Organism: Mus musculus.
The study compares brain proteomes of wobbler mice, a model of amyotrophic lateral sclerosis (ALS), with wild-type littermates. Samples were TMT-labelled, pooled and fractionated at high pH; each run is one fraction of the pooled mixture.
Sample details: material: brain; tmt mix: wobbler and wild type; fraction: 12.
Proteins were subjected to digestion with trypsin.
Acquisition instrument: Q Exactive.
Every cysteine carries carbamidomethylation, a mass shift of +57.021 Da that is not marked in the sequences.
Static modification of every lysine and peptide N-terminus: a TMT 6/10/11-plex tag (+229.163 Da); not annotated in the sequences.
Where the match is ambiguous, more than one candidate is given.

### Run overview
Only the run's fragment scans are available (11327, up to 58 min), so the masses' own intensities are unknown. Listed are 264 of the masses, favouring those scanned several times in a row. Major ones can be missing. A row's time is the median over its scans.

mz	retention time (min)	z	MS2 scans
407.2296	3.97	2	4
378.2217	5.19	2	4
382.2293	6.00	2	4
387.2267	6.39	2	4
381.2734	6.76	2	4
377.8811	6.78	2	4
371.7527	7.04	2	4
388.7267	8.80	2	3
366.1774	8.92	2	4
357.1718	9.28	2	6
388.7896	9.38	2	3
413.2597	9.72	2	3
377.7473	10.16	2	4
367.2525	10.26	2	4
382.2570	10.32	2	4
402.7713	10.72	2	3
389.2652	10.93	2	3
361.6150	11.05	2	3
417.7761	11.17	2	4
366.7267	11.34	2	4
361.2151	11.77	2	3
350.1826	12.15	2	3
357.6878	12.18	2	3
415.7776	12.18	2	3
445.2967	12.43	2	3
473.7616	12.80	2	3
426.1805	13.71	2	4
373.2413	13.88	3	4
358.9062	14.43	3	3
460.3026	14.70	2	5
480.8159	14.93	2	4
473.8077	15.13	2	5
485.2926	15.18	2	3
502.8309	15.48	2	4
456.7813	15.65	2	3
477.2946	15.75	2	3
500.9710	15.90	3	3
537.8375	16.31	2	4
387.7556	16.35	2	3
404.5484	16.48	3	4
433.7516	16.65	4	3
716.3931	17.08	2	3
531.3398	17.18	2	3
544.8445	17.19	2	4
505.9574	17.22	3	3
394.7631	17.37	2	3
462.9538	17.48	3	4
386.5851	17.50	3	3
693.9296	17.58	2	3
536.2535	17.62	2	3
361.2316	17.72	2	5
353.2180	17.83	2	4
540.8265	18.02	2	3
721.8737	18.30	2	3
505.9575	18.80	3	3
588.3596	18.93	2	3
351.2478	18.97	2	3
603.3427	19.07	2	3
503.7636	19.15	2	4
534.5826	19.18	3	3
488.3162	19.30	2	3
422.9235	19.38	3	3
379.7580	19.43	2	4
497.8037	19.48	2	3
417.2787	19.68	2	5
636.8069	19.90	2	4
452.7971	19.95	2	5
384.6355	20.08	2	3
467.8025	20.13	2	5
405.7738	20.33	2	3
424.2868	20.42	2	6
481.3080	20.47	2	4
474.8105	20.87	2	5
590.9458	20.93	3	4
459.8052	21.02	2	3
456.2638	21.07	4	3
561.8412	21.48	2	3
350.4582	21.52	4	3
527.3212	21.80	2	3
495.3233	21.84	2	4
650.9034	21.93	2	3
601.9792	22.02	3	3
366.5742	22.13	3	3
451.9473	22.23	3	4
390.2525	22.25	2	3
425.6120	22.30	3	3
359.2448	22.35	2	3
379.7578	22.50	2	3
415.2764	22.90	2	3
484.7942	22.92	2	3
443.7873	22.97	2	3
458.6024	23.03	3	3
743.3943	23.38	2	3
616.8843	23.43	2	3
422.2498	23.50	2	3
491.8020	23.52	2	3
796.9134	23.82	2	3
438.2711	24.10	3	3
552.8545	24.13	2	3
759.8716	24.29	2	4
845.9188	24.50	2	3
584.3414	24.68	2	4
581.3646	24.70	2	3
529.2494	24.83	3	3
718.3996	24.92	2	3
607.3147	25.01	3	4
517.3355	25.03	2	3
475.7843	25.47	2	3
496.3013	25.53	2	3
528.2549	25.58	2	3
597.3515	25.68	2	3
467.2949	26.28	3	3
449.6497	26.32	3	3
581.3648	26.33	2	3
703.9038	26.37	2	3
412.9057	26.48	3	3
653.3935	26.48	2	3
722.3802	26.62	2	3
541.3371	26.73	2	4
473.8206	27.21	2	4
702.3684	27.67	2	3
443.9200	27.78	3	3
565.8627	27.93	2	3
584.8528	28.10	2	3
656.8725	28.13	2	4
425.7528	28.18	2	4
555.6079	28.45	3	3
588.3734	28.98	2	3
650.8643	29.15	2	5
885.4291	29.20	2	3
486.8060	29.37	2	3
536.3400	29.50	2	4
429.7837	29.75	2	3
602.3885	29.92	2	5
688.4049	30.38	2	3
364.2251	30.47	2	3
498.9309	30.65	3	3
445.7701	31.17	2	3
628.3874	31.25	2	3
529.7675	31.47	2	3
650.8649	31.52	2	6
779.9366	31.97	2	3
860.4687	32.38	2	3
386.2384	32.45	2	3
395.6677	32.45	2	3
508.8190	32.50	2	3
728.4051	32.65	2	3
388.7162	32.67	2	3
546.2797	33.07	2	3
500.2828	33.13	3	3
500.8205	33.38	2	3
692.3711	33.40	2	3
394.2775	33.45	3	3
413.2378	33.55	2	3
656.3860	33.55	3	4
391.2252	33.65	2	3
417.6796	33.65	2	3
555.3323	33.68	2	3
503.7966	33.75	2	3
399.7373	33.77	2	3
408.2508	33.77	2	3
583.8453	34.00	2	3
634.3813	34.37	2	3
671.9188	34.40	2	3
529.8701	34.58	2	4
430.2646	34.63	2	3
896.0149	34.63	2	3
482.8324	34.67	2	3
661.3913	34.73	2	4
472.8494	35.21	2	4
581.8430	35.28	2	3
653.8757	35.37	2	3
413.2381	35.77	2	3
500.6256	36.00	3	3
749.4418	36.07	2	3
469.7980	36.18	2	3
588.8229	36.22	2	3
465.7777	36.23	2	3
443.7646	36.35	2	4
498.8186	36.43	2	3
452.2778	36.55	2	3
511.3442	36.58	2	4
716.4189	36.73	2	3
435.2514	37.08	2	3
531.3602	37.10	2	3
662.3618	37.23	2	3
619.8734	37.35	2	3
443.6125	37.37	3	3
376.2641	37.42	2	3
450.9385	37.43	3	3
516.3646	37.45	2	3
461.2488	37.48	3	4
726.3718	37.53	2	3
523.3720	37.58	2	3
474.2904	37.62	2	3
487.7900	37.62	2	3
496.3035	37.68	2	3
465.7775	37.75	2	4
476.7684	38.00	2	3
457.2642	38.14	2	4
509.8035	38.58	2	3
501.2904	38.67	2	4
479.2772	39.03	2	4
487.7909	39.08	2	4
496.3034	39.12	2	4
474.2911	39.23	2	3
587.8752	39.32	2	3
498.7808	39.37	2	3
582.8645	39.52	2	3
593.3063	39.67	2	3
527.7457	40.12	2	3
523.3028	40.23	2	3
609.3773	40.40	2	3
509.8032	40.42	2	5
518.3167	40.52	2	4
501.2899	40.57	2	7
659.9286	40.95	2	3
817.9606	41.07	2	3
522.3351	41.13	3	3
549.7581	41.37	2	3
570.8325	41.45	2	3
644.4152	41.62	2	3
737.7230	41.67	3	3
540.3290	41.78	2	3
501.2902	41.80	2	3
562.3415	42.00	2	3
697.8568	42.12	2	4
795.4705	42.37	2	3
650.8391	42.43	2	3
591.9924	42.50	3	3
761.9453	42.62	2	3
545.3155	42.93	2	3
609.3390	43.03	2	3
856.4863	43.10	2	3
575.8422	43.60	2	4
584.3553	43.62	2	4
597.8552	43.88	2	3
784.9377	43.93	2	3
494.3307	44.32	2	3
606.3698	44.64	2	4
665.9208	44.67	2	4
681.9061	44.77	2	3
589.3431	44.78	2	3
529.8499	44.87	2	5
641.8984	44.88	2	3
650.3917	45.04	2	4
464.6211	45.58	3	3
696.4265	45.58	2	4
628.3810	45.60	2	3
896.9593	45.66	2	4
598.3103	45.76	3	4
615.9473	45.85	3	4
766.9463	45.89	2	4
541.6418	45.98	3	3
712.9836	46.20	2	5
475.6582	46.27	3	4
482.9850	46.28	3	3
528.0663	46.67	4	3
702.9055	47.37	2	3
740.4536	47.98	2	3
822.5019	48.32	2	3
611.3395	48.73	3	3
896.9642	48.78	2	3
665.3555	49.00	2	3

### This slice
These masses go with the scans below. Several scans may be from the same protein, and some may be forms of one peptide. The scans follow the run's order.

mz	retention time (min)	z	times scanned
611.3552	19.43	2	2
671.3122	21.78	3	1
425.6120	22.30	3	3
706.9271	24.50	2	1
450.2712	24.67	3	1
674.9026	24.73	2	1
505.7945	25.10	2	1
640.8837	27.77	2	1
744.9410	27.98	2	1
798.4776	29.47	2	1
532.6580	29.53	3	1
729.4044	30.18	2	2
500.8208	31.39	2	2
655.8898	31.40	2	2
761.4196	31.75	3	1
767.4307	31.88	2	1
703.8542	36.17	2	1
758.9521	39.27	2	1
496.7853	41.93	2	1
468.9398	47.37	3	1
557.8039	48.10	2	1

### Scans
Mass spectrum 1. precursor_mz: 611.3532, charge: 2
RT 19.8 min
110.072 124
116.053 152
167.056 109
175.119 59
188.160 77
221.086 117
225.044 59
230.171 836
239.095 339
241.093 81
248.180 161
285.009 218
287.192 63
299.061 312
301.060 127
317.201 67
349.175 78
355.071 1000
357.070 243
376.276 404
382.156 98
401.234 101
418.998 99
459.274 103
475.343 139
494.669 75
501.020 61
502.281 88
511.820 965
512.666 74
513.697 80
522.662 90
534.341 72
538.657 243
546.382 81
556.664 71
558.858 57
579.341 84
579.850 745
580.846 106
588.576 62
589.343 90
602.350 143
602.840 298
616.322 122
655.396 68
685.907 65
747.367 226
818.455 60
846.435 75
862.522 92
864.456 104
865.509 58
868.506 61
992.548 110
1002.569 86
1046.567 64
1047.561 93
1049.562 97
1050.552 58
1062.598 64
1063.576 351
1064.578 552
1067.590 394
Ranked matches:
* GNTNMVK (fairly high)
What each peak is:
230.17,whole tag
287.19,b1
376.28,y1
401.23,b2
475.34,y2
502.28,b3
602.35,parent-H2O 2+
602.84,parent-NH3 2+
616.32,b4
747.37,b5
846.44,b6

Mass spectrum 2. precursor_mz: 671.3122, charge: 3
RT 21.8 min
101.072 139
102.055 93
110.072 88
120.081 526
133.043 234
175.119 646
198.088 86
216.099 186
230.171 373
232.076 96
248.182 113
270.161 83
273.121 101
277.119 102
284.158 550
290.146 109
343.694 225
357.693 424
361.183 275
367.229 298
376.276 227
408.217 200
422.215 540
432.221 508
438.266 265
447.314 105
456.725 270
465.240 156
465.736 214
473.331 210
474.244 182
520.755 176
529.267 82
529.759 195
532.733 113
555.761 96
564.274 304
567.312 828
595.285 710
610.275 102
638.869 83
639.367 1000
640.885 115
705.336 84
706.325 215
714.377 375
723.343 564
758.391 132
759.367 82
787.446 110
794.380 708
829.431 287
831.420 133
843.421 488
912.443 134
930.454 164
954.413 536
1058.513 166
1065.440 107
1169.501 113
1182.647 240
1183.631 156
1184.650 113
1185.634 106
Ranked matches:
* HAEFESQCAQYAADR (high)
What each peak is:
101.07,imm Q
102.06,imm E
110.07,imm H
120.08,imm F
133.04,imm C(cam)
175.12,y1
198.09,internal SQ-H2O
216.10,internal SQ
230.17,whole tag
232.08,internal CA
273.12,y2-NH3
277.12,internal EF
284.16,b3 2+
290.15,y2
357.69,b4 2+
361.18,y3
367.23,b1
422.22,b5 2+
432.22,y4
438.27,b2
456.73,b6-H2O 2+
520.76,b7-H2O 2+
529.76,b7 2+
532.73,y9-H2O 2+
567.31,b3
595.29,y5
705.34,y6-H2O
714.38,b4
723.34,y6
794.38,y7
843.42,b5
912.44,b6-H2O
930.45,b6
954.41,y8
1058.51,b7
1065.44,y9-NH3
1169.50,y10

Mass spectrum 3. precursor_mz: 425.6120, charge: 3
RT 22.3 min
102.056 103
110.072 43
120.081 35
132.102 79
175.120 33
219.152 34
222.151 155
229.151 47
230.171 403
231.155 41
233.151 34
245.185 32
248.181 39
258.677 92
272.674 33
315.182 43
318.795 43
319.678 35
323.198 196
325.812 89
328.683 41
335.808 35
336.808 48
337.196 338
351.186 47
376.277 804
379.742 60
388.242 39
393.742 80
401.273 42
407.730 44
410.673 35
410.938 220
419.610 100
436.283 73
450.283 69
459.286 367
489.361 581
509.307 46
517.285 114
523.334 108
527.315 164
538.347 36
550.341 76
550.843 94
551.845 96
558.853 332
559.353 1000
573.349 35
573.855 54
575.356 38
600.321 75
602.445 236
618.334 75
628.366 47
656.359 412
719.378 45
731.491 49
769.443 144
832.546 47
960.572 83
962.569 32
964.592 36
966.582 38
Ranked matches:
* GRTELLK (medium)
* GRTEILK (very low)
The sequence fits with Ile and with Leu.
What each peak is, assuming the first:
102.06,imm E
222.15,b2 2+
230.17,whole tag
245.19,y2 2+
272.67,b3 2+
328.68,b4-NH3 2+
337.20,b4 2+
376.28,y1
393.74,b5 2+
419.61,parent-H2O 3+
450.28,b6 2+
489.36,y2
527.32,b3-NH3
602.45,y3
656.36,b4-NH3
731.49,y4
769.44,b5-NH3

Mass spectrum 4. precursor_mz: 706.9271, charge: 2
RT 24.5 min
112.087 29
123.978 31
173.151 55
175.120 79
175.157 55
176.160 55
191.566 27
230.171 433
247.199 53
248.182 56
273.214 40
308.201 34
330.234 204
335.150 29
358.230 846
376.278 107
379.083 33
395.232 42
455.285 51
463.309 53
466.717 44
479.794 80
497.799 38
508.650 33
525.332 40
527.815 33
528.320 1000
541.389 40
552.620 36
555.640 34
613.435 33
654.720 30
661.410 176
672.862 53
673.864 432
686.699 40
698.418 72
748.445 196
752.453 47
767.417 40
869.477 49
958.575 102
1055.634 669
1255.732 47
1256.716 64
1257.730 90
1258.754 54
Ranked matches:
* QPPISPTSK (high)
What each peak is:
230.17,whole tag
308.20,internal PPI
330.23,a1
358.23,b1
376.28,y1
395.23,internal PPIS
455.29,b2
463.31,y2
479.79,y7 2+
528.32,y8 2+
661.41,y4
698.42,parent-NH3 2+
748.45,y5
752.45,b5
958.58,y7
1055.63,y8

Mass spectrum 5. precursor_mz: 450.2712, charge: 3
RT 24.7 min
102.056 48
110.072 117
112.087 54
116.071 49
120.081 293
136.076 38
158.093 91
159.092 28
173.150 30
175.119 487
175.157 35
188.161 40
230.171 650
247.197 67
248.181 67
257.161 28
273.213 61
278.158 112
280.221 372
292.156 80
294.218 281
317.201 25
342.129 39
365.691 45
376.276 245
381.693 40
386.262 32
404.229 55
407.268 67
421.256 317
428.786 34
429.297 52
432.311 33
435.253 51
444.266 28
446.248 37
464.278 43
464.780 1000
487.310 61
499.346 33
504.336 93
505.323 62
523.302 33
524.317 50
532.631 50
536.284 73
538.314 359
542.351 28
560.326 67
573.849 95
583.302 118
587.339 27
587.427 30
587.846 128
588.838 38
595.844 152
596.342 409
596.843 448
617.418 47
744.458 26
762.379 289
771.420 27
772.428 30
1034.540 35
Ranked matches:
* KPEDFVR (high)
What each peak is:
102.06,imm E
112.09,imm R-NH3
120.08,imm F
158.09,y1-NH3
175.12,y1
230.17,whole tag
257.16,y2-NH3
294.22,b1 2+
342.13,internal PED
381.69,y6 2+
404.23,y3-NH3
407.27,b3 2+
421.26,y3
444.27,parent-H2O 3+
464.78,b4 2+
536.28,y4
538.31,b5 2+
587.43,b1
587.85,b6 2+
762.38,y6

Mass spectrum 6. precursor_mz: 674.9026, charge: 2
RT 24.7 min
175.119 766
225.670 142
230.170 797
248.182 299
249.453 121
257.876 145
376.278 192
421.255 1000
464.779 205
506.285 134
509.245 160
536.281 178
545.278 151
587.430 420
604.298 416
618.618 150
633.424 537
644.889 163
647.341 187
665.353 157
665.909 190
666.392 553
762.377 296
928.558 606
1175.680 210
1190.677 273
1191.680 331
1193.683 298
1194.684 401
The same neutral mass as scan 5, in a different charge state and at about the same time. The peaks in common include scan 5's b1, b4 2+, y1, y3, y4 and y6.
Ranked matches:
* KPEDFVR (fairly high)
What each peak is:
175.12,y1
230.17,whole tag
421.26,y3
464.78,b4 2+
536.28,y4
587.43,b1
665.91,parent-H2O 2+
666.39,parent-NH3 2+
762.38,y6
928.56,b4

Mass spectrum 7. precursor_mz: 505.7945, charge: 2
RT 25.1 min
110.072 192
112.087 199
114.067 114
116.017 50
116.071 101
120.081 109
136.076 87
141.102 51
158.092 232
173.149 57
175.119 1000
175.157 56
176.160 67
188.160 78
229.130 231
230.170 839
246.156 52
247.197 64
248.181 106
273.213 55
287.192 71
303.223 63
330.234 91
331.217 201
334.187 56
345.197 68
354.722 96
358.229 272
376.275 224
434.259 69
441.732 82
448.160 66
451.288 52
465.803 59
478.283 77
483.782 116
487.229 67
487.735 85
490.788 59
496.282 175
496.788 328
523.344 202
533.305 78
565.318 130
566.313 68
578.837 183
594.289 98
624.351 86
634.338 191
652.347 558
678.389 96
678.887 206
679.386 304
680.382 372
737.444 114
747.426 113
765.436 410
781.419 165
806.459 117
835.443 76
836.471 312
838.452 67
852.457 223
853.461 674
Ranked matches:
* TFSSIAR (high)
What each peak is:
112.09,imm R-NH3
120.08,imm F
158.09,y1-NH3
175.12,y1
229.13,y2-NH3
230.17,whole tag
246.16,y2
303.22,a1
331.22,b1
478.28,b2
496.79,parent-H2O 2+
533.31,y5
565.32,b3
624.35,a4
634.34,b4-H2O
652.35,b4
737.44,a5
747.43,b5-H2O
765.44,b5
836.47,b6

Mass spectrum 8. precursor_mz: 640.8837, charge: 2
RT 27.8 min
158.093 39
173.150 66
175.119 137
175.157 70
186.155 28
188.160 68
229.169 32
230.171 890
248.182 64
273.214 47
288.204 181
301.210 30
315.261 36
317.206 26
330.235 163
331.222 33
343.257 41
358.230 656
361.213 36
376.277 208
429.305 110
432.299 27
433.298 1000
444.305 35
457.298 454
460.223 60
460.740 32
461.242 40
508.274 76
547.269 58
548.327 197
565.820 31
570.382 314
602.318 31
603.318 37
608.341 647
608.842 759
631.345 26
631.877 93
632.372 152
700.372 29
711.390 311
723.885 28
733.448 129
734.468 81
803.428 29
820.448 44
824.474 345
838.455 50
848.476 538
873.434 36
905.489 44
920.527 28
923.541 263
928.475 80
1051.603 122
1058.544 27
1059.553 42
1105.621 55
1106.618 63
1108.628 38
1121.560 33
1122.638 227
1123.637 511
Ranked matches:
* QVLYDGK (high)
What each peak is:
230.17,whole tag
330.24,a1
358.23,b1
376.28,y1
429.31,a2
433.30,y2
457.30,b2
548.33,y3
570.38,b3
631.88,parent-H2O 2+
632.37,parent-NH3 2+
711.39,y4
733.45,b4
824.47,y5
848.48,b5
905.49,b6
923.54,y6

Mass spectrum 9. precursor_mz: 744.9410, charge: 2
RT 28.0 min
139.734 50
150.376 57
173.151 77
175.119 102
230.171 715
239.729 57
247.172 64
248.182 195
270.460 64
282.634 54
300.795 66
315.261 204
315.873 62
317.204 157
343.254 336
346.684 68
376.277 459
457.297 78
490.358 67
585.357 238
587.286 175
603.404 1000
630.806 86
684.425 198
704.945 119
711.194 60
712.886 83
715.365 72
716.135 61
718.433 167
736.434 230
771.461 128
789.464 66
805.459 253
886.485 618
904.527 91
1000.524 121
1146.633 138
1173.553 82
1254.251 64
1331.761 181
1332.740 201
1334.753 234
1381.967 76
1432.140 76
Ranked matches:
* LNQVSN[Deamidated]NIK (high)
What each peak is:
230.17,whole tag
315.26,a1
343.25,b1
376.28,y1
457.30,b2
585.36,b3
603.40,y3
684.43,b4
718.43,y4
736.43,parent-NH3 2+
771.46,b5
805.46,y5
886.49,b6
904.53,y6
1000.52,b7
1146.63,y8

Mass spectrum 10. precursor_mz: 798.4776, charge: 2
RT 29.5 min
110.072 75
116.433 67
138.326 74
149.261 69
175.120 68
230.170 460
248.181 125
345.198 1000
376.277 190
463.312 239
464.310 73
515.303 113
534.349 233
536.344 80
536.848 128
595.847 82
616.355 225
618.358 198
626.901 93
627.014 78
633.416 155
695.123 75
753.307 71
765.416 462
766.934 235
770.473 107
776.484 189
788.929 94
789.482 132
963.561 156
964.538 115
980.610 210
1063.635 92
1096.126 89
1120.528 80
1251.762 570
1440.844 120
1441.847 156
Ranked matches:
* N[Deamidated]GITPLHVASK (high)
What each peak is:
110.07,imm H
230.17,whole tag
345.20,b1
376.28,y1
463.31,y2
515.30,b3
534.35,y3
616.36,b4
633.42,y4
770.47,y5
789.48,parent-H2O 2+
963.56,b7
980.61,y7
1063.64,y8-H2O
1251.76,y10

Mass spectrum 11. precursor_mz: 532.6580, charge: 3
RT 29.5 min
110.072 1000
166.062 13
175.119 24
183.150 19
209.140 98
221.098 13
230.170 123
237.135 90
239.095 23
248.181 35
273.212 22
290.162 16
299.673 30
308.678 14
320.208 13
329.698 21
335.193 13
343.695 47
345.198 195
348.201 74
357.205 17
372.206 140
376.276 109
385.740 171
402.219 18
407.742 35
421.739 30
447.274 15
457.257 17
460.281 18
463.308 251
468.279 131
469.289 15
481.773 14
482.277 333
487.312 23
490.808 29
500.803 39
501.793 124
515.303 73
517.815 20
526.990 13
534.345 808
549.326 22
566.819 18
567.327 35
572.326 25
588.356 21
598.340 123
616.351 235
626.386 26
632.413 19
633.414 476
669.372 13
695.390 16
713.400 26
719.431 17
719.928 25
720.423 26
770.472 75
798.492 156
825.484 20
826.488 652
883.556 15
Same neutral mass as scan 10, at another charge and at about the same time. Recurring here: that scan's b1, b3, b4, y1, y2, y3, y4 and y5.
Ranked matches:
* N[Deamidated]GITPLHVASK (high)
What each peak is:
110.07,imm H
209.14,internal HV-CO
230.17,whole tag
237.14,internal HV
345.20,b1
348.20,internal PLH
376.28,y1
385.74,y5 2+
402.22,b2
447.27,internal PLHV
463.31,y2
482.28,b7 2+
487.31,a3
490.81,y7 2+
515.30,b3
534.35,y3
567.33,b9 2+
588.36,a4
598.34,b4-H2O
616.35,b4
626.39,y10 2+
633.41,y4
695.39,b5-H2O
713.40,b5
770.47,y5
798.49,a6
826.49,b6
883.56,y6

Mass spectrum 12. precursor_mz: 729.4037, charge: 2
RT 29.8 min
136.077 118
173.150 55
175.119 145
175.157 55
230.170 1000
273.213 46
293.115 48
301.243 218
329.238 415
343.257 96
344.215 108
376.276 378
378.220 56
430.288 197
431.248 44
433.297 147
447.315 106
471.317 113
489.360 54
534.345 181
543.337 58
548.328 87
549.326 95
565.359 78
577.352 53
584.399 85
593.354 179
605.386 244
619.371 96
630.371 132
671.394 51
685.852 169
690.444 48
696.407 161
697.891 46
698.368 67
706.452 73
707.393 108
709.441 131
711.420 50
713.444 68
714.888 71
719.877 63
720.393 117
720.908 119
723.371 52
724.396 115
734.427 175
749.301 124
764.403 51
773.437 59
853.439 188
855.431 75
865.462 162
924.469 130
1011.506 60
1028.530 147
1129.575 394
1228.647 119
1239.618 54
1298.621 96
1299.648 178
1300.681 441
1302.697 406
Ranked matches:
* VTYMEASAK (high)
What each peak is:
136.08,imm Y
230.17,whole tag
301.24,a1
329.24,b1
376.28,y1
430.29,b2
447.32,y2
534.35,y3
565.36,a3
593.35,b3
605.39,y4
720.39,parent-H2O 2+
720.91,parent-NH3 2+
724.40,b4
734.43,y5
853.44,b5
865.46,y6
924.47,b6
1011.51,b7
1028.53,y7
1129.58,y8

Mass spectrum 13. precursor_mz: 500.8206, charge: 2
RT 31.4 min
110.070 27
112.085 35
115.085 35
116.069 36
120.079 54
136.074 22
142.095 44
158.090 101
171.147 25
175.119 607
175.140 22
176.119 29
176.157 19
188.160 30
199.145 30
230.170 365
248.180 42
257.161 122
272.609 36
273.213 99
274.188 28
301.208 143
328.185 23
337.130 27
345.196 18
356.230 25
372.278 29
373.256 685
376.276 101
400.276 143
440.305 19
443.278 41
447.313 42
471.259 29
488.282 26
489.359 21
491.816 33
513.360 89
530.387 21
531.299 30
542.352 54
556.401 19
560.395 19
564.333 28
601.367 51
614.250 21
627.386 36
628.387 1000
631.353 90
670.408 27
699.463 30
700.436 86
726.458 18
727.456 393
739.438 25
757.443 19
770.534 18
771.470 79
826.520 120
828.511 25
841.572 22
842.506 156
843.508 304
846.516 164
Ranked matches:
* AVLDVVR (high)
What each peak is:
158.09,y1-NH3
175.12,y1
199.15,internal VV
230.17,whole tag
257.16,y2-NH3
273.21,a1
274.19,y2
301.21,b1
328.19,internal VLD
356.23,y3-NH3
372.28,a2
373.26,y3
400.28,b2
471.26,y4-NH3
488.28,y4
491.82,parent-H2O 2+
513.36,b3
601.37,y5
628.39,b4
699.46,a5
700.44,y6
727.46,b5
826.52,b6

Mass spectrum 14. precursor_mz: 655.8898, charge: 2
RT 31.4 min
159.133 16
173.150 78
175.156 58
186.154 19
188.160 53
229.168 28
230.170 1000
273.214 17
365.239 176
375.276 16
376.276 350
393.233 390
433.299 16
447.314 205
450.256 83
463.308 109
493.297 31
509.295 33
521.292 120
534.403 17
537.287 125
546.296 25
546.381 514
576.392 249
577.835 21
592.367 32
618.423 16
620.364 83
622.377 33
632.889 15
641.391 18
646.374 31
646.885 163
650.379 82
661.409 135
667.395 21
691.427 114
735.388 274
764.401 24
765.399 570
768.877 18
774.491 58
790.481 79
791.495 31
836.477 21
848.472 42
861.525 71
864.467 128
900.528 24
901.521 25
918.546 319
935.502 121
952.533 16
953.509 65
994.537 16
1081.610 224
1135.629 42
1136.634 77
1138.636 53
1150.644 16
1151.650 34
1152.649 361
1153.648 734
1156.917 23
Ranked matches:
* YGSLDVAK (high)
What each peak is:
230.17,whole tag
365.24,a1
376.28,y1
393.23,b1
447.31,y2
450.26,b2
509.30,a3
537.29,b3
546.38,y3
646.89,parent-H2O 2+
661.41,y4
765.40,b5
774.49,y5
836.48,a6
861.53,y6
864.47,b6
900.53,y7-H2O
901.52,y7-NH3
918.55,y7
935.50,b7

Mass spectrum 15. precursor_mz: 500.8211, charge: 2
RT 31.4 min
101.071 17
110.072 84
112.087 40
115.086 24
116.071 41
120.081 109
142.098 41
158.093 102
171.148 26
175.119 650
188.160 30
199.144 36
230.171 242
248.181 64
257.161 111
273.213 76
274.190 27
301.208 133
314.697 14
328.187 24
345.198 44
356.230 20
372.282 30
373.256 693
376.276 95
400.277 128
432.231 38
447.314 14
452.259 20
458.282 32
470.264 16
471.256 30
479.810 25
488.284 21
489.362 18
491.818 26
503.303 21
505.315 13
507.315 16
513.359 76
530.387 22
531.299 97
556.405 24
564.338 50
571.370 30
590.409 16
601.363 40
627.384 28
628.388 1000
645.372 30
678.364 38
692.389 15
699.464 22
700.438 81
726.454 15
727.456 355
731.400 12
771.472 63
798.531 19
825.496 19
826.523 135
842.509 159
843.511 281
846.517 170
The same precursor as scan 13 and at about the same time. The peaks in common include that scan's b5, b6, y1, y2, y3, y4, y5 and y6.
Ranked matches:
* AVLDVVR (high)
What each peak is:
112.09,imm R-NH3
158.09,y1-NH3
171.15,internal VV-CO
175.12,y1
199.14,internal VV
230.17,whole tag
257.16,y2-NH3
273.21,a1
274.19,y2
301.21,b1
328.19,internal VLD
356.23,y3-NH3
372.28,a2
373.26,y3
400.28,b2
471.26,y4-NH3
488.28,y4
491.82,parent-H2O 2+
513.36,b3
601.36,y5
628.39,b4
699.46,a5
700.44,y6
727.46,b5
798.53,a6
826.52,b6

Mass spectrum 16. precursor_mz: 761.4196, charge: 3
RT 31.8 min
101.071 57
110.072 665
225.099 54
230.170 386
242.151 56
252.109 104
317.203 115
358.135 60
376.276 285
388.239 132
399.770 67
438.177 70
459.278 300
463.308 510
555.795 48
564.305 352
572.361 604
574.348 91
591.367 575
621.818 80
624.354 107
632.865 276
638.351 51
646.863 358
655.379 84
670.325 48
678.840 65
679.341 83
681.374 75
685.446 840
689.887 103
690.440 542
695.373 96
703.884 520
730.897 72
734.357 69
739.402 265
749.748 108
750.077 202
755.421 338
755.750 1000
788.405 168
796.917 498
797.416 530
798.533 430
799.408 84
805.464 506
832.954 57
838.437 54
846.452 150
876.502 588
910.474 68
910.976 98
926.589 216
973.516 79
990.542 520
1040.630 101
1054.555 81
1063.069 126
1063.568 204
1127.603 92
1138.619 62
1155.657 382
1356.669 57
Ranked matches:
* SAALLLQNDHNADVQSK (high)
What each peak is:
101.07,imm Q
110.07,imm H
230.17,whole tag
242.15,internal LQ
252.11,internal HN
317.20,b1
358.14,internal QND
376.28,y1
388.24,b2
438.18,internal DHNA
459.28,b3
463.31,y2
555.80,y8-NH3 2+
564.31,y8 2+
572.36,b4
591.37,y3
621.82,y9 2+
638.35,b10-NH3 2+
646.86,b10 2+
670.33,y10-NH3 2+
678.84,y10 2+
679.34,y10 2+ isotope
685.45,b5
690.44,y4
695.37,b11-NH3 2+
703.88,b11 2+
734.36,y11-NH3 2+
739.40,b12 2+
755.42,parent-H2O 3+
755.75,parent-NH3 3+
788.41,b13-NH3 2+
796.92,b13 2+
797.42,b13 2+ isotope
798.53,b6
799.41,y12 2+
805.46,y5
846.45,b14 2+
876.50,y6
910.47,b15 2+
910.98,b15 2+ isotope
926.59,b7
973.52,y7-NH3
990.54,y7
1040.63,b8
1127.60,y8
1155.66,b9
1356.67,y10

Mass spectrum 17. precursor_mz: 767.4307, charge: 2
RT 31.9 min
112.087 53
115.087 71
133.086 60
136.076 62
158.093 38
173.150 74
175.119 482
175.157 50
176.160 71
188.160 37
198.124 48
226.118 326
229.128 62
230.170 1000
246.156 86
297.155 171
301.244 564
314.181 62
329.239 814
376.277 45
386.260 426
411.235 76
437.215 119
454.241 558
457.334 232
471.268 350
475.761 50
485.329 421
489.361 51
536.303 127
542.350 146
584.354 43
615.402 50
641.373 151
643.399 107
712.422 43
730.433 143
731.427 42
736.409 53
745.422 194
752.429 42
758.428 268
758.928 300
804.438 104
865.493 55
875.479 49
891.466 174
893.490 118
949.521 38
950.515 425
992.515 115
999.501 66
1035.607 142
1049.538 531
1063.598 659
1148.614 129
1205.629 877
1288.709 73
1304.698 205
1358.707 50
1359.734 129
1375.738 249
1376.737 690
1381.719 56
Ranked matches:
* VGVGTSYGLPQAR (high)
What each peak is:
112.09,imm R-NH3
136.08,imm Y
158.09,y1-NH3
175.12,y1
198.12,internal PQ-CO
226.12,internal PQ
229.13,y2-NH3
230.17,whole tag
246.16,y2
297.16,internal PQA
301.24,a1
329.24,b1
386.26,b2
454.24,y4-NH3
457.33,a3
471.27,y4
485.33,b3
542.35,b4
584.35,y5
615.40,a5
641.37,y6
643.40,b5
712.42,b6-H2O
730.43,b6
758.43,parent-H2O 2+
758.93,parent-H2O 2+ isotope
804.44,y7
865.49,a7
875.48,b7-H2O
891.47,y8
893.49,b7
950.52,b8
992.52,y9
1035.61,a9
1049.54,y10
1063.60,b9
1148.61,y11
1205.63,y12
1288.71,b11

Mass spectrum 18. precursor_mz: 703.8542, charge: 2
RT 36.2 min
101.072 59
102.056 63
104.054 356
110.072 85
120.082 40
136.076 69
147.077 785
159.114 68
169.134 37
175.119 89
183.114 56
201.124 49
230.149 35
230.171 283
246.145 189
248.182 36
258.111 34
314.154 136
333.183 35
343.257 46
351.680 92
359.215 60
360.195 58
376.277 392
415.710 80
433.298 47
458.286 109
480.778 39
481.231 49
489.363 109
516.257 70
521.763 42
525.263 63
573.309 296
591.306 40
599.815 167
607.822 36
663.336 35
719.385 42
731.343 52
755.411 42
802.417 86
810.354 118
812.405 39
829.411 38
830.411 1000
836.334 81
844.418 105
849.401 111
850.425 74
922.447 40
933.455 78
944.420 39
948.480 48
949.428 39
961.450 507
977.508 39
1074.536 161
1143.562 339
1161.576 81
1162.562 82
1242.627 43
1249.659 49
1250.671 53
Ranked matches:
* EVDEQMLSVQ (high)
What each peak is:
101.07,imm Q
102.06,imm E
104.05,imm M
147.08,y1
183.11,internal LS-H2O
201.12,internal LS
230.17,whole tag
246.15,y2
258.11,internal EQ
333.18,y3
359.22,b1
458.29,b2
573.31,b3
802.42,a5
812.41,b5-H2O
830.41,b5
933.46,a6
944.42,b6-NH3
949.43,y8
961.45,b6
1074.54,b7
1143.56,b8-H2O
1161.58,b8
1242.63,b9-H2O

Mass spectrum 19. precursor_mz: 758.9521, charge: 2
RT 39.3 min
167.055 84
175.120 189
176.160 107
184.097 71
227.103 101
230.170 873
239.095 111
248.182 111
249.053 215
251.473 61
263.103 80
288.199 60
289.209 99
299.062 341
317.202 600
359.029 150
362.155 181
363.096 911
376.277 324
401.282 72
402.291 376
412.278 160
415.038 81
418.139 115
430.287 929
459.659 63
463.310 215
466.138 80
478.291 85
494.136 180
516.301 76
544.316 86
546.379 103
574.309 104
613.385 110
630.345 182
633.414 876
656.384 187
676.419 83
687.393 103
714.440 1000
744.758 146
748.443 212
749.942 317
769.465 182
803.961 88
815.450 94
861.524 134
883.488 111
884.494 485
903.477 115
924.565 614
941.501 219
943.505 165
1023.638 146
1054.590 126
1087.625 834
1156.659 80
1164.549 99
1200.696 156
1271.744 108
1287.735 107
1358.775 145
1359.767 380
Ranked matches:
* SLPEIDGLSK (high)
What each peak is:
227.10,internal PE
230.17,whole tag
289.21,a1
317.20,b1
376.28,y1
402.29,a2
412.28,b2-H2O
430.29,b2
463.31,y2
544.32,y8 2+
633.41,y4
656.38,b4
748.44,y5
749.94,parent-H2O 2+
769.47,b5
861.52,y6
884.49,b6
1054.59,b8
1087.63,y8
1200.70,y9

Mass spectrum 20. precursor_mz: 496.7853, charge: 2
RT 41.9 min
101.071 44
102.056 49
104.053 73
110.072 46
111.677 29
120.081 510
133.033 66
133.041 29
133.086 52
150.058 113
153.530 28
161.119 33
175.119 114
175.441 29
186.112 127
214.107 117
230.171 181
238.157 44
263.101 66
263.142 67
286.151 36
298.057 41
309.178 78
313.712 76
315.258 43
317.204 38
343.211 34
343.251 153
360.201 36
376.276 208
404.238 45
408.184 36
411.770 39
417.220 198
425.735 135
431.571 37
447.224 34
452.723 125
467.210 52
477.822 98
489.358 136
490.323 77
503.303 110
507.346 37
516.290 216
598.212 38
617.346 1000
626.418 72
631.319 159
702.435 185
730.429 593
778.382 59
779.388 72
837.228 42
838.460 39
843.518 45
Ranked matches:
* SSVNLLM (high)
What each peak is:
104.05,imm M
150.06,y1
230.17,whole tag
263.14,y2
317.20,b1
404.24,b2
503.30,b3
617.35,b4
702.44,a5
730.43,b5
843.52,b6

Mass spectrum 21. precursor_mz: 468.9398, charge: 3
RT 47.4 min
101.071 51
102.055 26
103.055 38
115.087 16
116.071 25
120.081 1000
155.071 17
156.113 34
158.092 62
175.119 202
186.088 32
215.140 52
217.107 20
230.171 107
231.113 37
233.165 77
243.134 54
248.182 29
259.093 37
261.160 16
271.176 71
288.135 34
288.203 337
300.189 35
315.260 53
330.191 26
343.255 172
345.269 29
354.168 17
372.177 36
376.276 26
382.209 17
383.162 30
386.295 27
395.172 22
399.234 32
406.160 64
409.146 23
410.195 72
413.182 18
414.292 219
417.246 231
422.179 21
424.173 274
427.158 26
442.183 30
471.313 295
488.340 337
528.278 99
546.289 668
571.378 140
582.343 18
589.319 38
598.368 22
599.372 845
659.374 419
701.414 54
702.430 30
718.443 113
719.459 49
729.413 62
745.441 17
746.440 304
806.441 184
Ranked matches:
* LAGQFLEELR (high)
What each peak is:
101.07,imm Q
102.06,imm E
120.08,imm F
158.09,y1-NH3
175.12,y1
186.09,internal GQ
215.14,internal LE-CO
230.17,whole tag
233.17,internal FL-CO
243.13,internal LE
259.09,internal EE
261.16,internal FL
271.18,y2-NH3
288.20,y2
315.26,a1
330.19,y5 2+
343.26,b1
354.17,internal LEE-H2O
372.18,internal LEE
386.30,a2
399.23,y3-H2O
414.29,b2
417.25,y3
471.31,b3
528.28,y4-H2O
546.29,y4
571.38,a4
582.34,b4-NH3
599.37,b4
659.37,y5
718.44,a5
729.41,b5-NH3
746.44,b5
806.44,y6

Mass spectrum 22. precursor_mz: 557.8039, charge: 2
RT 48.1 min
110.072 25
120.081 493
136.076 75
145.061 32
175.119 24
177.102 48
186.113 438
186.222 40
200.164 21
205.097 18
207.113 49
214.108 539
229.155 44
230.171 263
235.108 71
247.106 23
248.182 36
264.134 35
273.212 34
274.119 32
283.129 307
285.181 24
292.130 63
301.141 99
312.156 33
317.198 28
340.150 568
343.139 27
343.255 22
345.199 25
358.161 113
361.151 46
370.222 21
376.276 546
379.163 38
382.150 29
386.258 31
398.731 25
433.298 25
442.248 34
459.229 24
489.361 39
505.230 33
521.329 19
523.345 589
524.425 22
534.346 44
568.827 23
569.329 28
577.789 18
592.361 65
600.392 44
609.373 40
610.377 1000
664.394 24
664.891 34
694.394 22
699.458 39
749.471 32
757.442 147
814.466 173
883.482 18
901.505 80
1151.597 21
Ranked matches: unidentified

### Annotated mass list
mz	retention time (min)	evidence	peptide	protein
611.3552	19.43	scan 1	GNTNMVK	Ank2
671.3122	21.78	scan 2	HAEFESQCAQYAADR	Nbea
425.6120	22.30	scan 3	GRTELLK (I or L uncertain)	Mog (or a close relative)
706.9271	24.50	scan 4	QPPISPTSK	Ank2
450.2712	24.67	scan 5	KPEDFVR	Nbea
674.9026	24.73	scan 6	KPEDFVR	Nbea
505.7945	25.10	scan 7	TFSSIAR	Nbea
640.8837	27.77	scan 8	QVLYDGK	Nbea
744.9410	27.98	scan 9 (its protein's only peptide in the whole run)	LNQVSN[Deamidated]NIK	Hsd17b12 (rests on one peptide)
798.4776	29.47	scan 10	N[Deamidated]GITPLHVASK	Ank2
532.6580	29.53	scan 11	N[Deamidated]GITPLHVASK	Ank2
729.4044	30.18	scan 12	VTYMEASAK	Rras2
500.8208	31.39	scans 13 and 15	AVLDVVR	Tubb4a
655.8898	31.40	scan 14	YGSLDVAK	Ank2
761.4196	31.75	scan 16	SAALLLQNDHNADVQSK	Ank2
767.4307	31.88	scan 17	VGVGTSYGLPQAR	Nbea
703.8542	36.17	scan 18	EVDEQMLSVQ	Tubb4a
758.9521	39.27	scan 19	SLPEIDGLSK	Cadps (or a close relative)
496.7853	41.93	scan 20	SSVNLLM	Cadps
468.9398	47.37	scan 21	LAGQFLEELR	Mog
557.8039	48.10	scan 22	unlabelled	-

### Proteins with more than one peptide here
- Scans 1, 4, 10, 11, 14 and 16: 5 peptides of Ankyrin-2 (Ank2, Q8C8R3). These scans cover residues 207-223, 265-275, 277-283, 573-580 and 1932-1940 of its 3898 residues.
- Scans 2, 5, 6, 7, 8 and 17: 5 peptides of Neurobeachin (Nbea, Q9EPN1). These scans cover residues 422-428, 1990-2004, 2247-2259, 2403-2409 and 2463-2469 of its 2936 residues.
- Scans 3 and 21: 2 peptides of Myelin-oligodendrocyte glycoprotein (Mog, Q61885). These scans cover residues 95-101 and 234-243 of its 246 residues. 1 of the peptides could also come from a close relative.
- Scans 13, 15 and 18: 2 peptides of Tubulin beta-4A chain (Tubb4a, Q9D6F9). These scans cover residues 115-121 and 325-334 of its 444 residues.
- Scans 19 and 20: 2 peptides of Calcium-dependent secretion activator 1 (Cadps, Q80TJ1). These scans cover residues 219-228 and 343-349 of its 1355 residues. 1 of the peptides could also come from a close relative.